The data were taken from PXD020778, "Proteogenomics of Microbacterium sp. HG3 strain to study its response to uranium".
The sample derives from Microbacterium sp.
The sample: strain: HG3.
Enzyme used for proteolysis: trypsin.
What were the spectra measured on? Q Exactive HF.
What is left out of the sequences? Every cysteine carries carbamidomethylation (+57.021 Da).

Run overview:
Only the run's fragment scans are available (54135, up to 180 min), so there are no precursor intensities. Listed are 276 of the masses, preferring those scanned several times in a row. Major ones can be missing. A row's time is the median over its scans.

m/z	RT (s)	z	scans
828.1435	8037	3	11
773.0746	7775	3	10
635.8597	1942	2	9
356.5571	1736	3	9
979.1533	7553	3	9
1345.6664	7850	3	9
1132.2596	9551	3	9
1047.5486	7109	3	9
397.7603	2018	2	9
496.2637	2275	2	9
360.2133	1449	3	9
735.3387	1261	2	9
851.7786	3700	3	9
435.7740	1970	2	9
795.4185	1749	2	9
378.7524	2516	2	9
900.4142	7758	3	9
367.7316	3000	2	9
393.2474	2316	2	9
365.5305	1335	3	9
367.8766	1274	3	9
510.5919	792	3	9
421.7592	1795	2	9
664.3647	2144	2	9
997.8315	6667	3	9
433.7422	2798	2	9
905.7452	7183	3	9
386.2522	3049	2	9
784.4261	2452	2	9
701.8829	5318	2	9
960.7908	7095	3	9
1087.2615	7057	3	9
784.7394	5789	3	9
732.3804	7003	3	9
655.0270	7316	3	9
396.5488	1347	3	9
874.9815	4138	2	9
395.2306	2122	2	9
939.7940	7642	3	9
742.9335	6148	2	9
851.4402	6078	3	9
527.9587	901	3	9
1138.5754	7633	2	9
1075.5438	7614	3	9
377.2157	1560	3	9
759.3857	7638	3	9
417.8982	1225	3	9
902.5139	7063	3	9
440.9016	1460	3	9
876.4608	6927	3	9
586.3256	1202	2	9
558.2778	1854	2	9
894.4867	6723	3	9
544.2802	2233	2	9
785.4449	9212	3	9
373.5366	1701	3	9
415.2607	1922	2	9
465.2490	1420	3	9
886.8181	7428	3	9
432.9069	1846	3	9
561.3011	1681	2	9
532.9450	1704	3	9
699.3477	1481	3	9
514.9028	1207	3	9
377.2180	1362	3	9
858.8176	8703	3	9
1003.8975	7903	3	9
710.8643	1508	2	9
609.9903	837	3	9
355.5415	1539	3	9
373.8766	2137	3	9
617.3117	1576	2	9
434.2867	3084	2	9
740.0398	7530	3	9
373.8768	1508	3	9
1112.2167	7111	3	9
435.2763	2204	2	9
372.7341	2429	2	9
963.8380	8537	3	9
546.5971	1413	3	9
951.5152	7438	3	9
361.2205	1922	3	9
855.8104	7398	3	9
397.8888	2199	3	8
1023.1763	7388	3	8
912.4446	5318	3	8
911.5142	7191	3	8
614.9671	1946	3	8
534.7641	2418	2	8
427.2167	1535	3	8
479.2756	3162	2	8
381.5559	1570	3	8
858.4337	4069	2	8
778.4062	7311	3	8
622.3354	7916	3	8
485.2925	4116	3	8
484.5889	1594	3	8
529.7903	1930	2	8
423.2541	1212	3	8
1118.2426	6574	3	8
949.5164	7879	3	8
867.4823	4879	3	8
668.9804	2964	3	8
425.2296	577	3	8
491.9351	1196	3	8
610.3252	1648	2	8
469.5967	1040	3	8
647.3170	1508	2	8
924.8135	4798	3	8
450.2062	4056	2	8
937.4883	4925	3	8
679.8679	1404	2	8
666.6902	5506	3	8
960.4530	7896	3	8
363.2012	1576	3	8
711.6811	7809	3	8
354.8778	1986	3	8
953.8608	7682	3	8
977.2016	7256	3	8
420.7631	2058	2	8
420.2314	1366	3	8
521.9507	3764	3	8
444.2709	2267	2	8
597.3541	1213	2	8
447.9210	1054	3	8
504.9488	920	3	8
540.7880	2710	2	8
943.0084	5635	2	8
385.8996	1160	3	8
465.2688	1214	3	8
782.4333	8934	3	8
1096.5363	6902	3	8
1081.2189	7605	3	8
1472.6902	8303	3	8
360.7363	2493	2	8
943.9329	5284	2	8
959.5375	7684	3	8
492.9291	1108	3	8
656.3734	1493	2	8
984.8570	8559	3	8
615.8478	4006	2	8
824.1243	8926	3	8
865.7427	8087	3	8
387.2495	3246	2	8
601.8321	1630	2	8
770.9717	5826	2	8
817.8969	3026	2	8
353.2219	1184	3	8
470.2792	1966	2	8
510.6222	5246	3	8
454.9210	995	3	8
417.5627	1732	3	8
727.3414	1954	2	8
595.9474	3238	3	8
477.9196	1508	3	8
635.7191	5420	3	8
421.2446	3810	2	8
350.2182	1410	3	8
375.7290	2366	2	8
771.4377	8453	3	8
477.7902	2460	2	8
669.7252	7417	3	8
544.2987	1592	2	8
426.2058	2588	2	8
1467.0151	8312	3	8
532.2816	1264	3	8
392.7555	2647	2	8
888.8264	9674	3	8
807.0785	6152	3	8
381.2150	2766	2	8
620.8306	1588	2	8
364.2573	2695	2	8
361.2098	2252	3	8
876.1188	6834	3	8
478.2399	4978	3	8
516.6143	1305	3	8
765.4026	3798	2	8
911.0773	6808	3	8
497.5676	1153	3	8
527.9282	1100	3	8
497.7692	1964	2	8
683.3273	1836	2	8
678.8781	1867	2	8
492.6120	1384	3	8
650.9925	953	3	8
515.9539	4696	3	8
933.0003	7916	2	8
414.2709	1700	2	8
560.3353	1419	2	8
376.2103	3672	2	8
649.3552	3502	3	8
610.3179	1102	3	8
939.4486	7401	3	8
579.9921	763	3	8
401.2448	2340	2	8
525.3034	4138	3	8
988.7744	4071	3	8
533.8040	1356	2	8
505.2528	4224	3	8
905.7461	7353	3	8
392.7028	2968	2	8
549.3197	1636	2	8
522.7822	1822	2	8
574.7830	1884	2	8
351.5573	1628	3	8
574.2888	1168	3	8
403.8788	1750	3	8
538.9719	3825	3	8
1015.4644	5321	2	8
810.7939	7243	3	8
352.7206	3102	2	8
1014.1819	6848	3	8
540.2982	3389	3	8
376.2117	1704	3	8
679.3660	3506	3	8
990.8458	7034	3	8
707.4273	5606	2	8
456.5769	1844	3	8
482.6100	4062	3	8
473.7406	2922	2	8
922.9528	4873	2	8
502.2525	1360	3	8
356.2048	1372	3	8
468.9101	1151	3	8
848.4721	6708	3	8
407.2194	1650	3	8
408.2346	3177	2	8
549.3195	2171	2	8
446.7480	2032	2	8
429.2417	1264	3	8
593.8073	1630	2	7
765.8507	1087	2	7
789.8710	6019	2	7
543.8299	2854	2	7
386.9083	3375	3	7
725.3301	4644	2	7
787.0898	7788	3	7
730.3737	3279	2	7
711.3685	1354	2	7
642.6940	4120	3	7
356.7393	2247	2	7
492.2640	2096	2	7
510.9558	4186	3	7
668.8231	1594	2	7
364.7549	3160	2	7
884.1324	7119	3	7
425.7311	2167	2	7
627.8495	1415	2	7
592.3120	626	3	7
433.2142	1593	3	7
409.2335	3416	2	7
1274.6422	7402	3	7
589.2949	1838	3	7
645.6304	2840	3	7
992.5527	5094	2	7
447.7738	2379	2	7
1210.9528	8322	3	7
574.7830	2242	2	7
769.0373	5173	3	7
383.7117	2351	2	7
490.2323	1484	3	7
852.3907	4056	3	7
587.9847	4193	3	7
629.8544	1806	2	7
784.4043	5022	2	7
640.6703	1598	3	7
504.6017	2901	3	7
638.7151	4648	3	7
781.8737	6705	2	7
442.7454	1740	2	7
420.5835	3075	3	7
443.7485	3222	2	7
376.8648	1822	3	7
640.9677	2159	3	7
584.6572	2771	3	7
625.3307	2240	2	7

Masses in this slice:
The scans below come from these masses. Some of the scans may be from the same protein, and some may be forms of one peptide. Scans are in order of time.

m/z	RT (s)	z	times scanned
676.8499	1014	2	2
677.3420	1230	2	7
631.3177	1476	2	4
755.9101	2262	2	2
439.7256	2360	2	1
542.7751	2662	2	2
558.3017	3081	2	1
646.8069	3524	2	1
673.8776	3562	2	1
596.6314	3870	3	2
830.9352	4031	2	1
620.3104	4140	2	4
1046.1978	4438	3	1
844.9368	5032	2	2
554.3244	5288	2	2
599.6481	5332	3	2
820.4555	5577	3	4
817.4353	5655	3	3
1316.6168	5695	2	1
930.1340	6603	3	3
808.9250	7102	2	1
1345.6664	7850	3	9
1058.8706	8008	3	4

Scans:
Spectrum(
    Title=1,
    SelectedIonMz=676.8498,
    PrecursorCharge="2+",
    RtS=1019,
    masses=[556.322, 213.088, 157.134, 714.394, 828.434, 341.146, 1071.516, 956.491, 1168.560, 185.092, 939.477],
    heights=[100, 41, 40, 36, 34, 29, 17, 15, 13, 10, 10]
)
Candidate peptides:
1. ALPDQNGTPAAAAR (prob. 90%)
Interpreted peaks: y6 = 556.322 | y8 = 714.394 | y9 = 828.434 | y10 = 956.491 | y11 = 1071.516 | y12 = 1168.560 | y10-17 = 939.477 | a2 = 157.134 | int(PD-28) = 185.092 | int(PD) = 213.088 | int(PDQ) = 341.146

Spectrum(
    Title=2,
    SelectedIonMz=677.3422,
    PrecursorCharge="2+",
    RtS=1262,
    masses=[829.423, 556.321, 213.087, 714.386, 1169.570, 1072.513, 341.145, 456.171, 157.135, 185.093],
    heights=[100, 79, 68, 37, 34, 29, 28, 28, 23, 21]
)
Relative to scan 1, the neutral mass is about 0.98 Da heavier. The peaks in common include that scan's y6 and y8. Shifted by that mass: scan 1's y9 to 829.423, y11 to 1072.513, y12 to 1169.570.
Candidate peptides:
1. ALPDQN[+0.9840]GTPAAAAR (prob. 90%)
Interpreted peaks: y6 = 556.321 | y8 = 714.386 | y9 = 829.423 | y11 = 1072.513 | y12 = 1169.570 | a2 = 157.135 | int(PD-28) = 185.093 | int(PD) = 213.087

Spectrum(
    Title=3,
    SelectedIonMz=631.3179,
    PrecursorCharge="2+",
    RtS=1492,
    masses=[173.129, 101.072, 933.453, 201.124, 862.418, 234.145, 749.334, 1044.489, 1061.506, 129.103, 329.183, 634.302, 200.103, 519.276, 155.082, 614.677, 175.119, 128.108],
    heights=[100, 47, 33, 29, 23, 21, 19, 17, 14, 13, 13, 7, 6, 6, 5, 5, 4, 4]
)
Candidate peptides:
1. TVQALDDDAVSK (prob. 99%)
Interpreted peaks: y2 = 234.145 | y5 = 519.276 | y6 = 634.302 | y7 = 749.334 | y8 = 862.418 | y9 = 933.453 | y10 = 1061.506 | b2 = 201.124 | b3 = 329.183 | y1-18 = 129.103 | y10-17 = 1044.489 | a2 = 173.129 | int(QA) = 200.103 | immonium Q = 101.072

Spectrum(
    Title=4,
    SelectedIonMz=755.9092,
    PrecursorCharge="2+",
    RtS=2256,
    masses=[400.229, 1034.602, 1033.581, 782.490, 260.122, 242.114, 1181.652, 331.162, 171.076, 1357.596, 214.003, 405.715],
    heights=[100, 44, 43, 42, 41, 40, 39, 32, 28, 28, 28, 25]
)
Candidate peptides:
1. STAAFGGHGVILPQR (prob. 90%)
Interpreted peaks: y3 = 400.229 | y7 = 782.490 | y10 = 1033.581 | b3 = 260.122 | b4 = 331.162 | b2-18 = 171.076 | b3-18 = 242.114

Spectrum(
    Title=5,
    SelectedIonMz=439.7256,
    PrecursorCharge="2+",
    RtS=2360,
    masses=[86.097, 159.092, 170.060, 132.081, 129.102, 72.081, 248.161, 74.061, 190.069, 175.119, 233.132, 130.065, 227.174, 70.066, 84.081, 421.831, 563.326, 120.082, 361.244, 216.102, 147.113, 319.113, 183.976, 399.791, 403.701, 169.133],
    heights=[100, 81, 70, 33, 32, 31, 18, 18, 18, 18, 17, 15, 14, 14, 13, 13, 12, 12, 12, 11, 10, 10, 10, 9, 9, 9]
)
Candidate peptides:
1. WEAMLTK (prob. 95%)
Interpreted peaks: y1 = 147.113 | y2 = 248.161 | y3 = 361.244 | y5 = 563.326 | y1-18 = 129.102 | immonium T = 74.061 | immonium K-17 = 84.081 | immonium L/I = 86.097 | immonium W = 159.092

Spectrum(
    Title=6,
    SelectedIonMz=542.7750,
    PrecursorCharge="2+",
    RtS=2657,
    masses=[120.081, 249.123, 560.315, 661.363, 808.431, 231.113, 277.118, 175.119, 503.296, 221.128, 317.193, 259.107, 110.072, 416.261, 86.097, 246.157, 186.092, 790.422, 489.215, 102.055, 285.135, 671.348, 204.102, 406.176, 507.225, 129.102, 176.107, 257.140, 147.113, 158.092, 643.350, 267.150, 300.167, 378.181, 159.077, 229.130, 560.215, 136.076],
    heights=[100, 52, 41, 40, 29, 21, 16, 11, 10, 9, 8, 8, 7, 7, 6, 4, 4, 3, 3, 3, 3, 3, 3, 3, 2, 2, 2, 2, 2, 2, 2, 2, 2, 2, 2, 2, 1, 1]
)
Candidate peptides:
1. EFFTGSVAAR (prob. 99%)
From: Universal stress protein (F6W70_11805, A0AAD3X110, Microbacterium maritypicum)
Interpreted peaks: y1 = 175.119 | y2 = 246.157 | y3 = 317.193 | y4 = 416.261 | y5 = 503.296 | y6 = 560.315 | y7 = 661.363 | y8 = 808.431 | b2 = 277.118 | y1-17 = 158.092 | y2-17 = 229.130 | y3-17 = 300.167 | y7-18 = 643.350 | y8-18 = 790.422 | b2-18 = 259.107 | b3-18 = 406.176 | b4-18 = 507.225 | a1 = 102.055 | a2 = 249.123 | int(TG) = 159.077 | immonium F = 120.081

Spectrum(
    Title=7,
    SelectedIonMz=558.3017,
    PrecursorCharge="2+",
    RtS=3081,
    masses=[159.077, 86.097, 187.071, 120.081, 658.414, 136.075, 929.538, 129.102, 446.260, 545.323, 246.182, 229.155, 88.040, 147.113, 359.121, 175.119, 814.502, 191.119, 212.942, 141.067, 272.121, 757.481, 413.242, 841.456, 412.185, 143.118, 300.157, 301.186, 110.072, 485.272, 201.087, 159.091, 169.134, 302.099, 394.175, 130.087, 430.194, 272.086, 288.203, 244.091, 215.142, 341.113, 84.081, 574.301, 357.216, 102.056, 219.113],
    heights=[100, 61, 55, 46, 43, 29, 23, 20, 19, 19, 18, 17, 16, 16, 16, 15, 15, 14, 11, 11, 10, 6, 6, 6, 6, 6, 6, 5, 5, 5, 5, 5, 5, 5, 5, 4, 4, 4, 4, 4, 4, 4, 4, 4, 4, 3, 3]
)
Candidate peptides:
1. DADGVLVAEVK (prob. 99%)
From: tRNA pseudouridine synthase A (truA, A0AAD3X1E5, Microbacterium maritypicum)
Interpreted peaks: y1 = 147.113 | y2 = 246.182 | y4 = 446.260 | y5 = 545.323 | y6 = 658.414 | y7 = 757.481 | y8 = 814.502 | y9 = 929.538 | b2 = 187.071 | b3 = 302.099 | b4 = 359.121 | y1-18 = 129.102 | y1-17 = 130.087 | y2-17 = 229.155 | y3-18 = 357.216 | b4-18 = 341.113 | a1 = 88.040 | a2 = 159.077 | int(AE) = 201.087 | int(ADG) = 244.091 | int(VAE) = 300.157 | int(LVAE) = 413.242 | immonium K-17 = 84.081 | immonium L/I = 86.097 | immonium E = 102.056

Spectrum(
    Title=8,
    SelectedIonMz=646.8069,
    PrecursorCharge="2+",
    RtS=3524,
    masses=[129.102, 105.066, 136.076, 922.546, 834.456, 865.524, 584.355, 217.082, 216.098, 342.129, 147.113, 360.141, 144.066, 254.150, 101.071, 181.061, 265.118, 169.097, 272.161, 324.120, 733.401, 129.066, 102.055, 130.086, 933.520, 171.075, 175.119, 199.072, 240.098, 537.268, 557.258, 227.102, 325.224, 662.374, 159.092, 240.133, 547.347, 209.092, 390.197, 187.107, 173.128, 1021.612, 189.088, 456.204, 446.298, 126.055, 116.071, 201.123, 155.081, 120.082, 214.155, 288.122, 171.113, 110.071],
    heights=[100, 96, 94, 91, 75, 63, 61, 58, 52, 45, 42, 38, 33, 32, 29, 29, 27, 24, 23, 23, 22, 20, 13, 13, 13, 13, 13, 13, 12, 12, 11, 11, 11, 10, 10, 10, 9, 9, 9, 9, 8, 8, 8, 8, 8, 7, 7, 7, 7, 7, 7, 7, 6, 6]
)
Candidate peptides: none found
Seems to contain ions of: IGTVGPALPGVGVR (2+, m/z 646.89): b2 = 171.113 | y1 = 175.119 | b3 = 272.161 | y6 = 584.355 | y9 = 865.524 | y10 = 922.546 | y11 = 1021.612

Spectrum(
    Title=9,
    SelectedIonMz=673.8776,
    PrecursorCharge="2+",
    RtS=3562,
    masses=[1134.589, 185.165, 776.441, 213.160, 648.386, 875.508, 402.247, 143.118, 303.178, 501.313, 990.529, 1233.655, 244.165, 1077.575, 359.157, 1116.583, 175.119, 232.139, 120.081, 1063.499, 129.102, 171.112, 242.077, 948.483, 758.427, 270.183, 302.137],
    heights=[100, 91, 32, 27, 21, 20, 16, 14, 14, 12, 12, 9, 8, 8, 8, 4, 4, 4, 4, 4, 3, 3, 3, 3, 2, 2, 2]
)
Candidate peptides:
1. IVGSDVQFVVAGR (prob. 99%)
From: tRNA pseudouridine synthase A (truA, A0AAD3X1E5, Microbacterium maritypicum)
Interpreted peaks: y1 = 175.119 | y2 = 232.139 | y3 = 303.178 | y4 = 402.247 | y5 = 501.313 | y6 = 648.386 | y7 = 776.441 | y8 = 875.508 | y9 = 990.529 | y10 = 1077.575 | y11 = 1134.589 | y12 = 1233.655 | b2 = 213.160 | b3 = 270.183 | y11-18 = 1116.583 | a2 = 185.165 | int(VA-28) = 143.118 | int(VA) = 171.112 | int(SDV) = 302.137 | int(VGSD) = 359.157 | immonium F = 120.081

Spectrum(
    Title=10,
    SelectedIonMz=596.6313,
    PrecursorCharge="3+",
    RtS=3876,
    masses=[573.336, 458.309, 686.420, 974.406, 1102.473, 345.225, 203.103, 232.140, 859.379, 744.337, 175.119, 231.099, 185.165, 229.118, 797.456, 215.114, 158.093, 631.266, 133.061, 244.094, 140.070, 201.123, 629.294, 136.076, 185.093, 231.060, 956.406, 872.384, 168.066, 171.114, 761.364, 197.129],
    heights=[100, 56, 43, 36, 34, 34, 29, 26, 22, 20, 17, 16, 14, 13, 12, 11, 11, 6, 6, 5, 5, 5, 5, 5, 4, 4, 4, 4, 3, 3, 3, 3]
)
Candidate peptides:
1. TEDRELDDQLDLLGR (prob. 99%)
Interpreted peaks: y1 = 175.119 | y2 = 232.140 | y3 = 345.225 | y4 = 458.309 | y5 = 573.336 | y6 = 686.420 | b2 = 231.099 | b5 = 631.266 | b7 = 859.379 | b8 = 974.406 | b9 = 1102.473 | y1-17 = 158.093 | y2-17 = 215.114 | y7-17 = 797.456 | a2 = 203.103 | int(LG) = 171.114 | int(LD-28) = 201.123 | int(LD) = 229.118 | int(DD) = 231.060 | int(DQ) = 244.094

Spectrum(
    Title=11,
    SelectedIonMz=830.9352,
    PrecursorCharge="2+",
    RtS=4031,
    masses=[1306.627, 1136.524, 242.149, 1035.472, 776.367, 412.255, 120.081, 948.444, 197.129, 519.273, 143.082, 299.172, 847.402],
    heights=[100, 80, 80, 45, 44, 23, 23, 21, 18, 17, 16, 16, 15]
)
Candidate peptides:
1. AAVIGLTSTAGAEWASR (prob. 99%)
From: SDR family oxidoreductase (NMQ05_00885, A0ACD4B747, Microbacterium maritypicum)
Interpreted peaks: y4 = 519.273 | y7 = 776.367 | y8 = 847.402 | y9 = 948.444 | y10 = 1035.472 | y11 = 1136.524 | y13 = 1306.627 | b2 = 143.082 | b3 = 242.149 | b5 = 412.255

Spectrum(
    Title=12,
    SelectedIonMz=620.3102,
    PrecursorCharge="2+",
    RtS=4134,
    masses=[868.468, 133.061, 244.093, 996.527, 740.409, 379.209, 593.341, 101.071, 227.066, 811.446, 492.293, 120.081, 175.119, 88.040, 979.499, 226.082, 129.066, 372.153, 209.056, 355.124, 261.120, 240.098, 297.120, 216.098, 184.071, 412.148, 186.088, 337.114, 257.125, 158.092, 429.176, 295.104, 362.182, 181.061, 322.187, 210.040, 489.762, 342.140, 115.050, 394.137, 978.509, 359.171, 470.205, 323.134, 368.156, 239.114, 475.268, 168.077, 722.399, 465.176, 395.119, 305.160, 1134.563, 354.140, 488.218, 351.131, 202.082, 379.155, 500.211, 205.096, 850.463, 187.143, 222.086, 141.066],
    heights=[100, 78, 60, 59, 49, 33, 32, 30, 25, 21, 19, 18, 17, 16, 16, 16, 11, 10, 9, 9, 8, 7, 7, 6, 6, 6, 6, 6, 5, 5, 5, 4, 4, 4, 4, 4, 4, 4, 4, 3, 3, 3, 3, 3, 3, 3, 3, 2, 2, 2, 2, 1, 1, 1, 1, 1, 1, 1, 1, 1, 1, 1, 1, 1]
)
Candidate peptides:
1. DQQGAFTIGFR (prob. 99%)
Interpreted peaks: y1 = 175.119 | y2 = 322.187 | y3 = 379.209 | y4 = 492.293 | y5 = 593.341 | y6 = 740.409 | y7 = 811.446 | y8 = 868.468 | y9 = 996.527 | b2 = 244.093 | b3 = 372.153 | b4 = 429.176 | b5 = 500.211 | y1-17 = 158.092 | y2-17 = 305.160 | y3-17 = 362.182 | y4-17 = 475.268 | y6-18 = 722.399 | y8-18 = 850.463 | y9-18 = 978.509 | y9-17 = 979.499 | y9-18^2 = 489.762 | b2-18 = 226.082 | b2-17 = 227.066 | b3-18 = 354.140 | b3-17 = 355.124 | b4-17 = 412.148 | a1 = 88.040 | a2 = 216.098 | int(GA) = 129.066 | int(QG) = 186.088 | int(GF) = 205.096 | int(QQ) = 257.125 | immonium Q = 101.071 | immonium F = 120.081

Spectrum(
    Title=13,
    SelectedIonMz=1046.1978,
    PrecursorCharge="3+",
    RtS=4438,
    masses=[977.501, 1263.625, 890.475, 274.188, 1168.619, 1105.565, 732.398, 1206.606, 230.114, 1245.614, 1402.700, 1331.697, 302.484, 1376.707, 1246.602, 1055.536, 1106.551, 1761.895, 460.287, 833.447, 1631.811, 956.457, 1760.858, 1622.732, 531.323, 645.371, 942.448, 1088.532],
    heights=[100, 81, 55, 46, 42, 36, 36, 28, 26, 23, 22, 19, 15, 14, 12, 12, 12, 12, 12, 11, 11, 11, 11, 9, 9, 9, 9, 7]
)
Candidate peptides:
1. VLSSTSTEHILYASAAELGTQSGTSNASVVR (prob. 99%)
Interpreted peaks: y2 = 274.188 | y4 = 460.287 | y5 = 531.323 | y6 = 645.371 | y7 = 732.398 | y8 = 833.447 | y9 = 890.475 | y10 = 977.501 | y11 = 1105.565 | y12 = 1206.606 | y13 = 1263.625 | y14 = 1376.707 | b9 = 942.448 | b10 = 1055.536 | b11 = 1168.619 | b12 = 1331.697 | b13 = 1402.700 | b16 = 1631.811 | b17 = 1760.858 | b25^2 = 1246.602 | y11-17 = 1088.532 | y13-18 = 1245.614 | int(TQ) = 230.114

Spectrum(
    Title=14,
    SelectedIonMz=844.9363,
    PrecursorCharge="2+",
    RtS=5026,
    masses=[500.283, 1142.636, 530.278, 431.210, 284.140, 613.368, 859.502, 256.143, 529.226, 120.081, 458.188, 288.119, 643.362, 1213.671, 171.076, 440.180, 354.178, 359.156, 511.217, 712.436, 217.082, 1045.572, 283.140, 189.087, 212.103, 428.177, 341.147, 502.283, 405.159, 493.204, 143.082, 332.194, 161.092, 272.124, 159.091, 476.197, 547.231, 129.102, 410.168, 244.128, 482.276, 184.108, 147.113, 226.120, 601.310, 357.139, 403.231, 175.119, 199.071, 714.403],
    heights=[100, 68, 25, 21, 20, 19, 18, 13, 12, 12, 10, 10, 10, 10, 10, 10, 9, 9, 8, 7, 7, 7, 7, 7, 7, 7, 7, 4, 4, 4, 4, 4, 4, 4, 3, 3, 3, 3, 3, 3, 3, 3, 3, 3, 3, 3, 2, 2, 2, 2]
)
Candidate peptides:
1. TSTDAAPWFVIPANAK (prob. 99%)
Interpreted peaks: y1 = 147.113 | y3 = 332.194 | y4 = 403.231 | y5 = 500.283 | y6 = 613.368 | y7 = 712.436 | y8 = 859.502 | y9 = 1045.572 | y10 = 1142.636 | y11 = 1213.671 | b2 = 189.087 | b4 = 405.159 | b5 = 476.197 | b6 = 547.231 | y1-18 = 129.102 | b2-18 = 171.076 | b3-18 = 272.124 | b5-18 = 458.188 | b6-18 = 529.226 | a2 = 161.092 | int(AA) = 143.082 | int(TD-18) = 199.071 | int(TD) = 217.082 | int(PW-28) = 256.143 | int(PAN) = 283.140 | int(PW) = 284.140 | int(TDA) = 288.119 | int(PANA) = 354.178 | int(TDAA) = 359.156 | int(PWF) = 431.210 | int(PWFV) = 530.278 | int(PWFVI) = 643.362 | immonium F = 120.081 | immonium W = 159.091

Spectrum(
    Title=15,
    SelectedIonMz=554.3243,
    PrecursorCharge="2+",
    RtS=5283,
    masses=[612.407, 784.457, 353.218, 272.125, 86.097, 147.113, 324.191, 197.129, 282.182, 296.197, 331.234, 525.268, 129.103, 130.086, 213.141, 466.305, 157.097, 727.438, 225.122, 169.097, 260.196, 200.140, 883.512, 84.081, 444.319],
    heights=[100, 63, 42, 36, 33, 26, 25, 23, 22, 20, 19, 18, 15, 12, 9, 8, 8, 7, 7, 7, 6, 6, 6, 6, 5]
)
Candidate peptides:
1. [-17.0265]-QLVGDPALAIK (prob. 99%)
From: Universal stress protein (F6W70_11805, A0AAD3X110, Microbacterium maritypicum)
Interpreted peaks: y1 = 147.113 | y2 = 260.196 | y3 = 331.234 | y4 = 444.319 | y6 = 612.407 | y7 = 727.438 | y8 = 784.457 | b2 = 225.122 | b3 = 324.191 | y1-18 = 129.103 | y1-17 = 130.086 | a2 = 197.129 | a3 = 296.197 | int(VG) = 157.097 | int(PA) = 169.097 | int(VGD) = 272.125 | int(PAL) = 282.182 | int(PALA) = 353.218 | int(PALAI) = 466.305 | immonium K-17 = 84.081 | immonium L/I = 86.097

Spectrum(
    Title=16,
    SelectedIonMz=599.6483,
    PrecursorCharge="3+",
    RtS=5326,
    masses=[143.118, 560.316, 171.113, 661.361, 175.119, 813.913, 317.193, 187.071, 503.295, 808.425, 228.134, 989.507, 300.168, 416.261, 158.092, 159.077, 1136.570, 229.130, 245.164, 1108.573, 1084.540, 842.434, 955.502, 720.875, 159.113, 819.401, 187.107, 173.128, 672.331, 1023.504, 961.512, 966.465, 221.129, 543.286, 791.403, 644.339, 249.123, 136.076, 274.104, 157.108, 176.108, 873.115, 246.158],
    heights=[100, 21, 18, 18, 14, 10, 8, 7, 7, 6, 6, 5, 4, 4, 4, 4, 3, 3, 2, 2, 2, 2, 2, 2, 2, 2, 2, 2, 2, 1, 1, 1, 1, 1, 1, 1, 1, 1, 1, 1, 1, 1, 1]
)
Against scan 6, this peptide measures about 712.39 Da heavier. Shared peaks include that scan's y1, y2, y3, y4, y5, y6, y7 and y8. Moved by the same mass: that scan's b2 to 989.507 (b9 here).
Candidate peptides:
1. GIGESIREFFTGSVAAR (prob. 99%)
From: Universal stress protein (F6W70_11805, A0AAD3X110, Microbacterium maritypicum)
Interpreted peaks: y1 = 175.119 | y2 = 246.158 | y3 = 317.193 | y4 = 416.261 | y5 = 503.295 | y6 = 560.316 | y7 = 661.361 | y8 = 808.425 | y9 = 955.502 | y10 = 1084.540 | y13^2 = 720.875 | y15^2 = 813.913 | b2 = 171.113 | b3 = 228.134 | b8 = 842.434 | b9 = 989.507 | b10 = 1136.570 | y1-18 = 157.108 | y1-17 = 158.092 | y2-17 = 229.130 | y3-17 = 300.168 | y6-17 = 543.286 | y7-17 = 644.339 | y8-17 = 791.403 | a2 = 143.118 | a9 = 961.512 | a10 = 1108.573 | int(TG) = 159.077 | int(SV-28) = 159.113 | int(GE) = 187.071 | int(SV) = 187.107 | int(FT-28) = 221.129 | int(FT) = 249.123 | int(GES) = 274.104

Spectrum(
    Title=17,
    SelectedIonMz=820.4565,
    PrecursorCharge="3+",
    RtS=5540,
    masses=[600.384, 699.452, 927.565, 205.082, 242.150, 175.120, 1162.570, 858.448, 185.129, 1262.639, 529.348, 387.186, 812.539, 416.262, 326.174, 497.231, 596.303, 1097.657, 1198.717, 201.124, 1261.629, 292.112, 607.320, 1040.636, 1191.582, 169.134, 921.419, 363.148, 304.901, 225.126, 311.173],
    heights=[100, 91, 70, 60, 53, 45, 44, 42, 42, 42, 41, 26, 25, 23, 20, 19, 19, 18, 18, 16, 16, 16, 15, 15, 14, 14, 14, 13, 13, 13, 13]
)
Candidate peptides:
1. LQVEHPVTEEVTGLDLVALQLR (prob. 99%)
From: biotin carboxylase (F6W70_08055, A0AAD3X595, Microbacterium maritypicum)
Interpreted peaks: y1 = 175.120 | y3 = 416.262 | y4 = 529.348 | y5 = 600.384 | y6 = 699.452 | y7 = 812.539 | y8 = 927.565 | y9 = 1040.636 | y10 = 1097.657 | y11 = 1198.717 | b2 = 242.150 | b5 = 607.320 | b10 = 1162.570 | b11 = 1261.629 | b2-17 = 225.126 | int(AL) = 185.129 | int(VT) = 201.124 | int(EVTG) = 387.186

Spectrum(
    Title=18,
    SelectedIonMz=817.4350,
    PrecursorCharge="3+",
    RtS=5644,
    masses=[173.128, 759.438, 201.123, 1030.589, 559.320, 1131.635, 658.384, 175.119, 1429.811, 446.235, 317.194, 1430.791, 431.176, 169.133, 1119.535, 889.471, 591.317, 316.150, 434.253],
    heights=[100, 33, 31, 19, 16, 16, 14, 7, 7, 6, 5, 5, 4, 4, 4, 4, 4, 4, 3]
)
Candidate peptides:
1. SIDDPVASHVANLTGTLTVLEAAR (prob. 99%)
Interpreted peaks: y1 = 175.119 | y3 = 317.194 | y4 = 446.235 | y5 = 559.320 | y6 = 658.384 | y7 = 759.438 | y10 = 1030.589 | y11 = 1131.635 | y14 = 1429.811 | b2 = 201.123 | b3 = 316.150 | b4 = 431.176 | a2 = 173.128

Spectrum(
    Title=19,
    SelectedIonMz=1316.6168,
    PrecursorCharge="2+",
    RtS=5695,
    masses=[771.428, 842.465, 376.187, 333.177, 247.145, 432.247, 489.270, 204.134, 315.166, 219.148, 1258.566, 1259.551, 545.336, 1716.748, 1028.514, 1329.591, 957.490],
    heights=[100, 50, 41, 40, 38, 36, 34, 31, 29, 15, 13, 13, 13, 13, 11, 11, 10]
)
Candidate peptides:
1. VFELLDAEEQEADDADAPELVEGK (prob. 99%)
Interpreted peaks: y2 = 204.134 | y3 = 333.177 | y4 = 432.247 | y5 = 545.336 | y7 = 771.428 | y8 = 842.465 | y9 = 957.490 | y10 = 1028.514 | y12 = 1258.566 | y13 = 1329.591 | b2 = 247.145 | b3 = 376.187 | b4 = 489.270 | y3-18 = 315.166 | a2 = 219.148

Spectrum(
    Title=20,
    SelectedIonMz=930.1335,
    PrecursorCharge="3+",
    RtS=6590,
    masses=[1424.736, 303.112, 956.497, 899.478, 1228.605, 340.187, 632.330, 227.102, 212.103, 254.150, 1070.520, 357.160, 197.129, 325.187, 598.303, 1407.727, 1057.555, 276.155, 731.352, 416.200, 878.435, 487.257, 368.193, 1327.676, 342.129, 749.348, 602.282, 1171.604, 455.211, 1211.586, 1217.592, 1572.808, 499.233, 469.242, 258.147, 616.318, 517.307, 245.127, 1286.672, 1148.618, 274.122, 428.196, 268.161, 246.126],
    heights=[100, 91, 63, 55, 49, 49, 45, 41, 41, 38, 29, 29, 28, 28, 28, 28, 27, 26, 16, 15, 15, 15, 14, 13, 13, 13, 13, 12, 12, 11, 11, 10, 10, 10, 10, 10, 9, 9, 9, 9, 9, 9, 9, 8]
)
Candidate peptides:
1. AACLTVDPELFFPVGNTGPAVDQIEK (prob. 99%)
From: WhiB family transcriptional regulator (NMQ05_11225, A0ACD4B2B0, Microbacterium maritypicum)
Interpreted peaks: y2 = 276.155 | y4 = 517.307 | y5 = 632.330 | y8 = 899.478 | y9 = 956.497 | y10 = 1057.555 | y11 = 1171.604 | y12 = 1228.605 | y13 = 1327.676 | y14 = 1424.736 | b3 = 303.112 | b4 = 416.200 | b6 = 616.318 | b7 = 731.352 | b10 = 1070.520 | b11 = 1217.592 | y2-18 = 258.147 | y12-17 = 1211.586 | y14-17 = 1407.727 | b5-18 = 499.233 | b6-18 = 598.303 | int(PV) = 197.129 | int(PE) = 227.102 | int(FP) = 245.127 | int(CL-28) = 246.126 | int(PVG) = 254.150 | int(CL) = 274.122 | int(GPAV) = 325.187 | int(PEL) = 340.187 | int(DPE) = 342.129 | int(PVGN) = 368.193 | int(PVGNT) = 469.242 | int(PELF) = 487.257

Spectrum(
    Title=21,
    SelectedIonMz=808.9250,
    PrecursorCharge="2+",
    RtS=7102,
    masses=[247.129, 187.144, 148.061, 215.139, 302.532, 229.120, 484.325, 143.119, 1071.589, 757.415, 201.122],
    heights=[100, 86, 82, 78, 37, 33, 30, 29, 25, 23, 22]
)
Candidate peptides:
1. TILDSVQSNLEAVVE (prob. 90%)
Interpreted peaks: y1 = 148.061 | y2 = 247.129 | b2 = 215.139 | b7 = 757.415 | y2-18 = 229.120 | a2 = 187.144

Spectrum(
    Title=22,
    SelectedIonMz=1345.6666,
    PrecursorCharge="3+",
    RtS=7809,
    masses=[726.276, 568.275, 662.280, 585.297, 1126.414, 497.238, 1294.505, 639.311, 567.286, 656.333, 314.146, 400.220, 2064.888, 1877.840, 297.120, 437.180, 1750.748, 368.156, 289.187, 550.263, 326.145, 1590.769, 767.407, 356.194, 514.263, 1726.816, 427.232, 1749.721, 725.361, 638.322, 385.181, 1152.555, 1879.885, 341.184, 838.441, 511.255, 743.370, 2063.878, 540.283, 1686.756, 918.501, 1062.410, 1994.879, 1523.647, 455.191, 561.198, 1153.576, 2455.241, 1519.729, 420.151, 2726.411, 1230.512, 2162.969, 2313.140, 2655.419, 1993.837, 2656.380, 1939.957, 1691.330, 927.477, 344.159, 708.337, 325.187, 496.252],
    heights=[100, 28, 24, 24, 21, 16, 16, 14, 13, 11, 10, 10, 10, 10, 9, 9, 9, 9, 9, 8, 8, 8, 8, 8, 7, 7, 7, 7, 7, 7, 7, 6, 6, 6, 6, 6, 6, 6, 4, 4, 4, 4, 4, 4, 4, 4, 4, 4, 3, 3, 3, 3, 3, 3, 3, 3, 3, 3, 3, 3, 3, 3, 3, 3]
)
Candidate peptides:
1. SALQNAASIAALFLTTEAVVADKPEKTPAPMGDPSGGM[+15.9949]DF (prob. 85%)
Interpreted peaks: y7 = 726.276 | y11 = 1126.414 | y13 = 1294.505 | y15 = 1523.647 | y17 = 1749.721 | y18 = 1877.840 | y20 = 2063.878 | y21 = 2162.969 | b4 = 400.220 | b5 = 514.263 | b6 = 585.297 | b7 = 656.333 | b8 = 743.370 | b10 = 927.477 | y7-64 = 662.280 | y11-64 = 1062.410 | y13-64 = 1230.512 | b5-18 = 496.252 | b5-17 = 497.238 | b6-18 = 567.286 | b6-17 = 568.275 | b7-18 = 638.322 | b7-17 = 639.311 | b8-18 = 725.361 | b9-18 = 838.441 | int(QNA) = 314.146 | int(DKP) = 341.184 | int(NAAS) = 344.159 | int(LQN) = 356.194 | int(QNAA) = 385.181 | int(ALQN) = 427.232 | int(PSGGM[+15.9949]D) = 561.198 | y20 M+1 = 2064.888

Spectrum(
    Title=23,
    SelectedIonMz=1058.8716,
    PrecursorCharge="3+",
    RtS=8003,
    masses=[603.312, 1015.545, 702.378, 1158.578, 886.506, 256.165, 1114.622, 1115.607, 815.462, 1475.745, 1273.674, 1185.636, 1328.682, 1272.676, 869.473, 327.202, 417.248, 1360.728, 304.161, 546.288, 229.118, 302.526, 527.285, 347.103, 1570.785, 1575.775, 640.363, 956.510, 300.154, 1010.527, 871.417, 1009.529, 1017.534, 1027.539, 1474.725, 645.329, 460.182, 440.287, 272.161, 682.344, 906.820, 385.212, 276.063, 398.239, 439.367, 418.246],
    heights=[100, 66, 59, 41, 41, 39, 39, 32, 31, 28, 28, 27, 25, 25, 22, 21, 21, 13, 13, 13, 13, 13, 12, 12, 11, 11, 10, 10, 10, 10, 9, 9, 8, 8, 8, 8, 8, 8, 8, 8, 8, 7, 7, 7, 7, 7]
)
Candidate peptides:
1. LAALAAETGASAIACDLTDSSAVEALVGEIER (prob. 98%)
Interpreted peaks: y2 = 304.161 | y3 = 417.248 | y4 = 546.288 | y5 = 603.312 | y6 = 702.378 | y7 = 815.462 | y8 = 886.506 | y9 = 1015.545 | y10 = 1114.622 | y11 = 1185.636 | y12 = 1272.676 | y14 = 1474.725 | y15 = 1575.775 | b3 = 256.165 | b5 = 440.287 | b7 = 640.363 | b10 = 869.473 | b11 = 956.510 | b12 = 1027.539 | b12-18 = 1009.529 | int(DL) = 229.118 | int(SAI) = 272.161 | int(CD) = 276.063 | int(AVE) = 300.154 | int(AALA) = 327.202 | int(ACD) = 347.103 | int(IACD) = 460.182 | b12-18 M+1 = 1010.527 | y12 M+1 = 1273.674

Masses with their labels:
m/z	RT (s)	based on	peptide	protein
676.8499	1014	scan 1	ALPDQNGTPAAAAR	-
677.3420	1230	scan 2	ALPDQN[+0.9840]GTPAAAAR	-
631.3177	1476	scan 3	TVQALDDDAVSK	-
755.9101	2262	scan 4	STAAFGGHGVILPQR	-
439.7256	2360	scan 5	WEAMLTK	-
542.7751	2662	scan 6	EFFTGSVAAR	Universal stress protein (A0AAD3X110)
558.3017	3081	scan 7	DADGVLVAEVK	truA
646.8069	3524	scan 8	no label	-
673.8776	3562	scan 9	IVGSDVQFVVAGR	truA
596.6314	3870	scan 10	TEDRELDDQLDLLGR	-
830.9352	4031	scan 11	AAVIGLTSTAGAEWASR	SDR family oxidoreductase (A0ACD4B747)
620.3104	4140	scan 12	DQQGAFTIGFR	-
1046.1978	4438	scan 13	VLSSTSTEHILYASAAELGTQSGTSNASVVR	-
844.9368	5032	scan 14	TSTDAAPWFVIPANAK	-
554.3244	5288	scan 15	[-17.0265]-QLVGDPALAIK	Universal stress protein (A0AAD3X110)
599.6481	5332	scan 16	GIGESIREFFTGSVAAR	Universal stress protein (A0AAD3X110)
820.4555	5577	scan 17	LQVEHPVTEEVTGLDLVALQLR	biotin carboxylase (A0AAD3X595)
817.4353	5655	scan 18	SIDDPVASHVANLTGTLTVLEAAR	-
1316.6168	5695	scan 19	VFELLDAEEQEADDADAPELVEGK	-
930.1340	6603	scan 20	AACLTVDPELFFPVGNTGPAVDQIEK	WhiB family transcriptional regulator (A0ACD4B2B0)
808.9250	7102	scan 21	TILDSVQSNLEAVVE	-
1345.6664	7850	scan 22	SALQNAASIAALFLTTEAVVADKPEKTPAPMGDPSGGM[+15.9949]DF	-
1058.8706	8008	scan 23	LAALAAETGASAIACDLTDSSAVEALVGEIER	-

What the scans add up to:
- Scans 6, 15 and 16: 3 peptides of Universal stress protein (F6W70_11805, A0AAD3X110, Microbacterium maritypicum). These scans cover residues 107-117 and 136-152 of its 181 residues.
- Scans 7 and 9: 2 peptides of tRNA pseudouridine synthase A (truA, A0AAD3X1E5, Microbacterium maritypicum). These scans cover residues 37-49 and 193-203 of its 282 residues.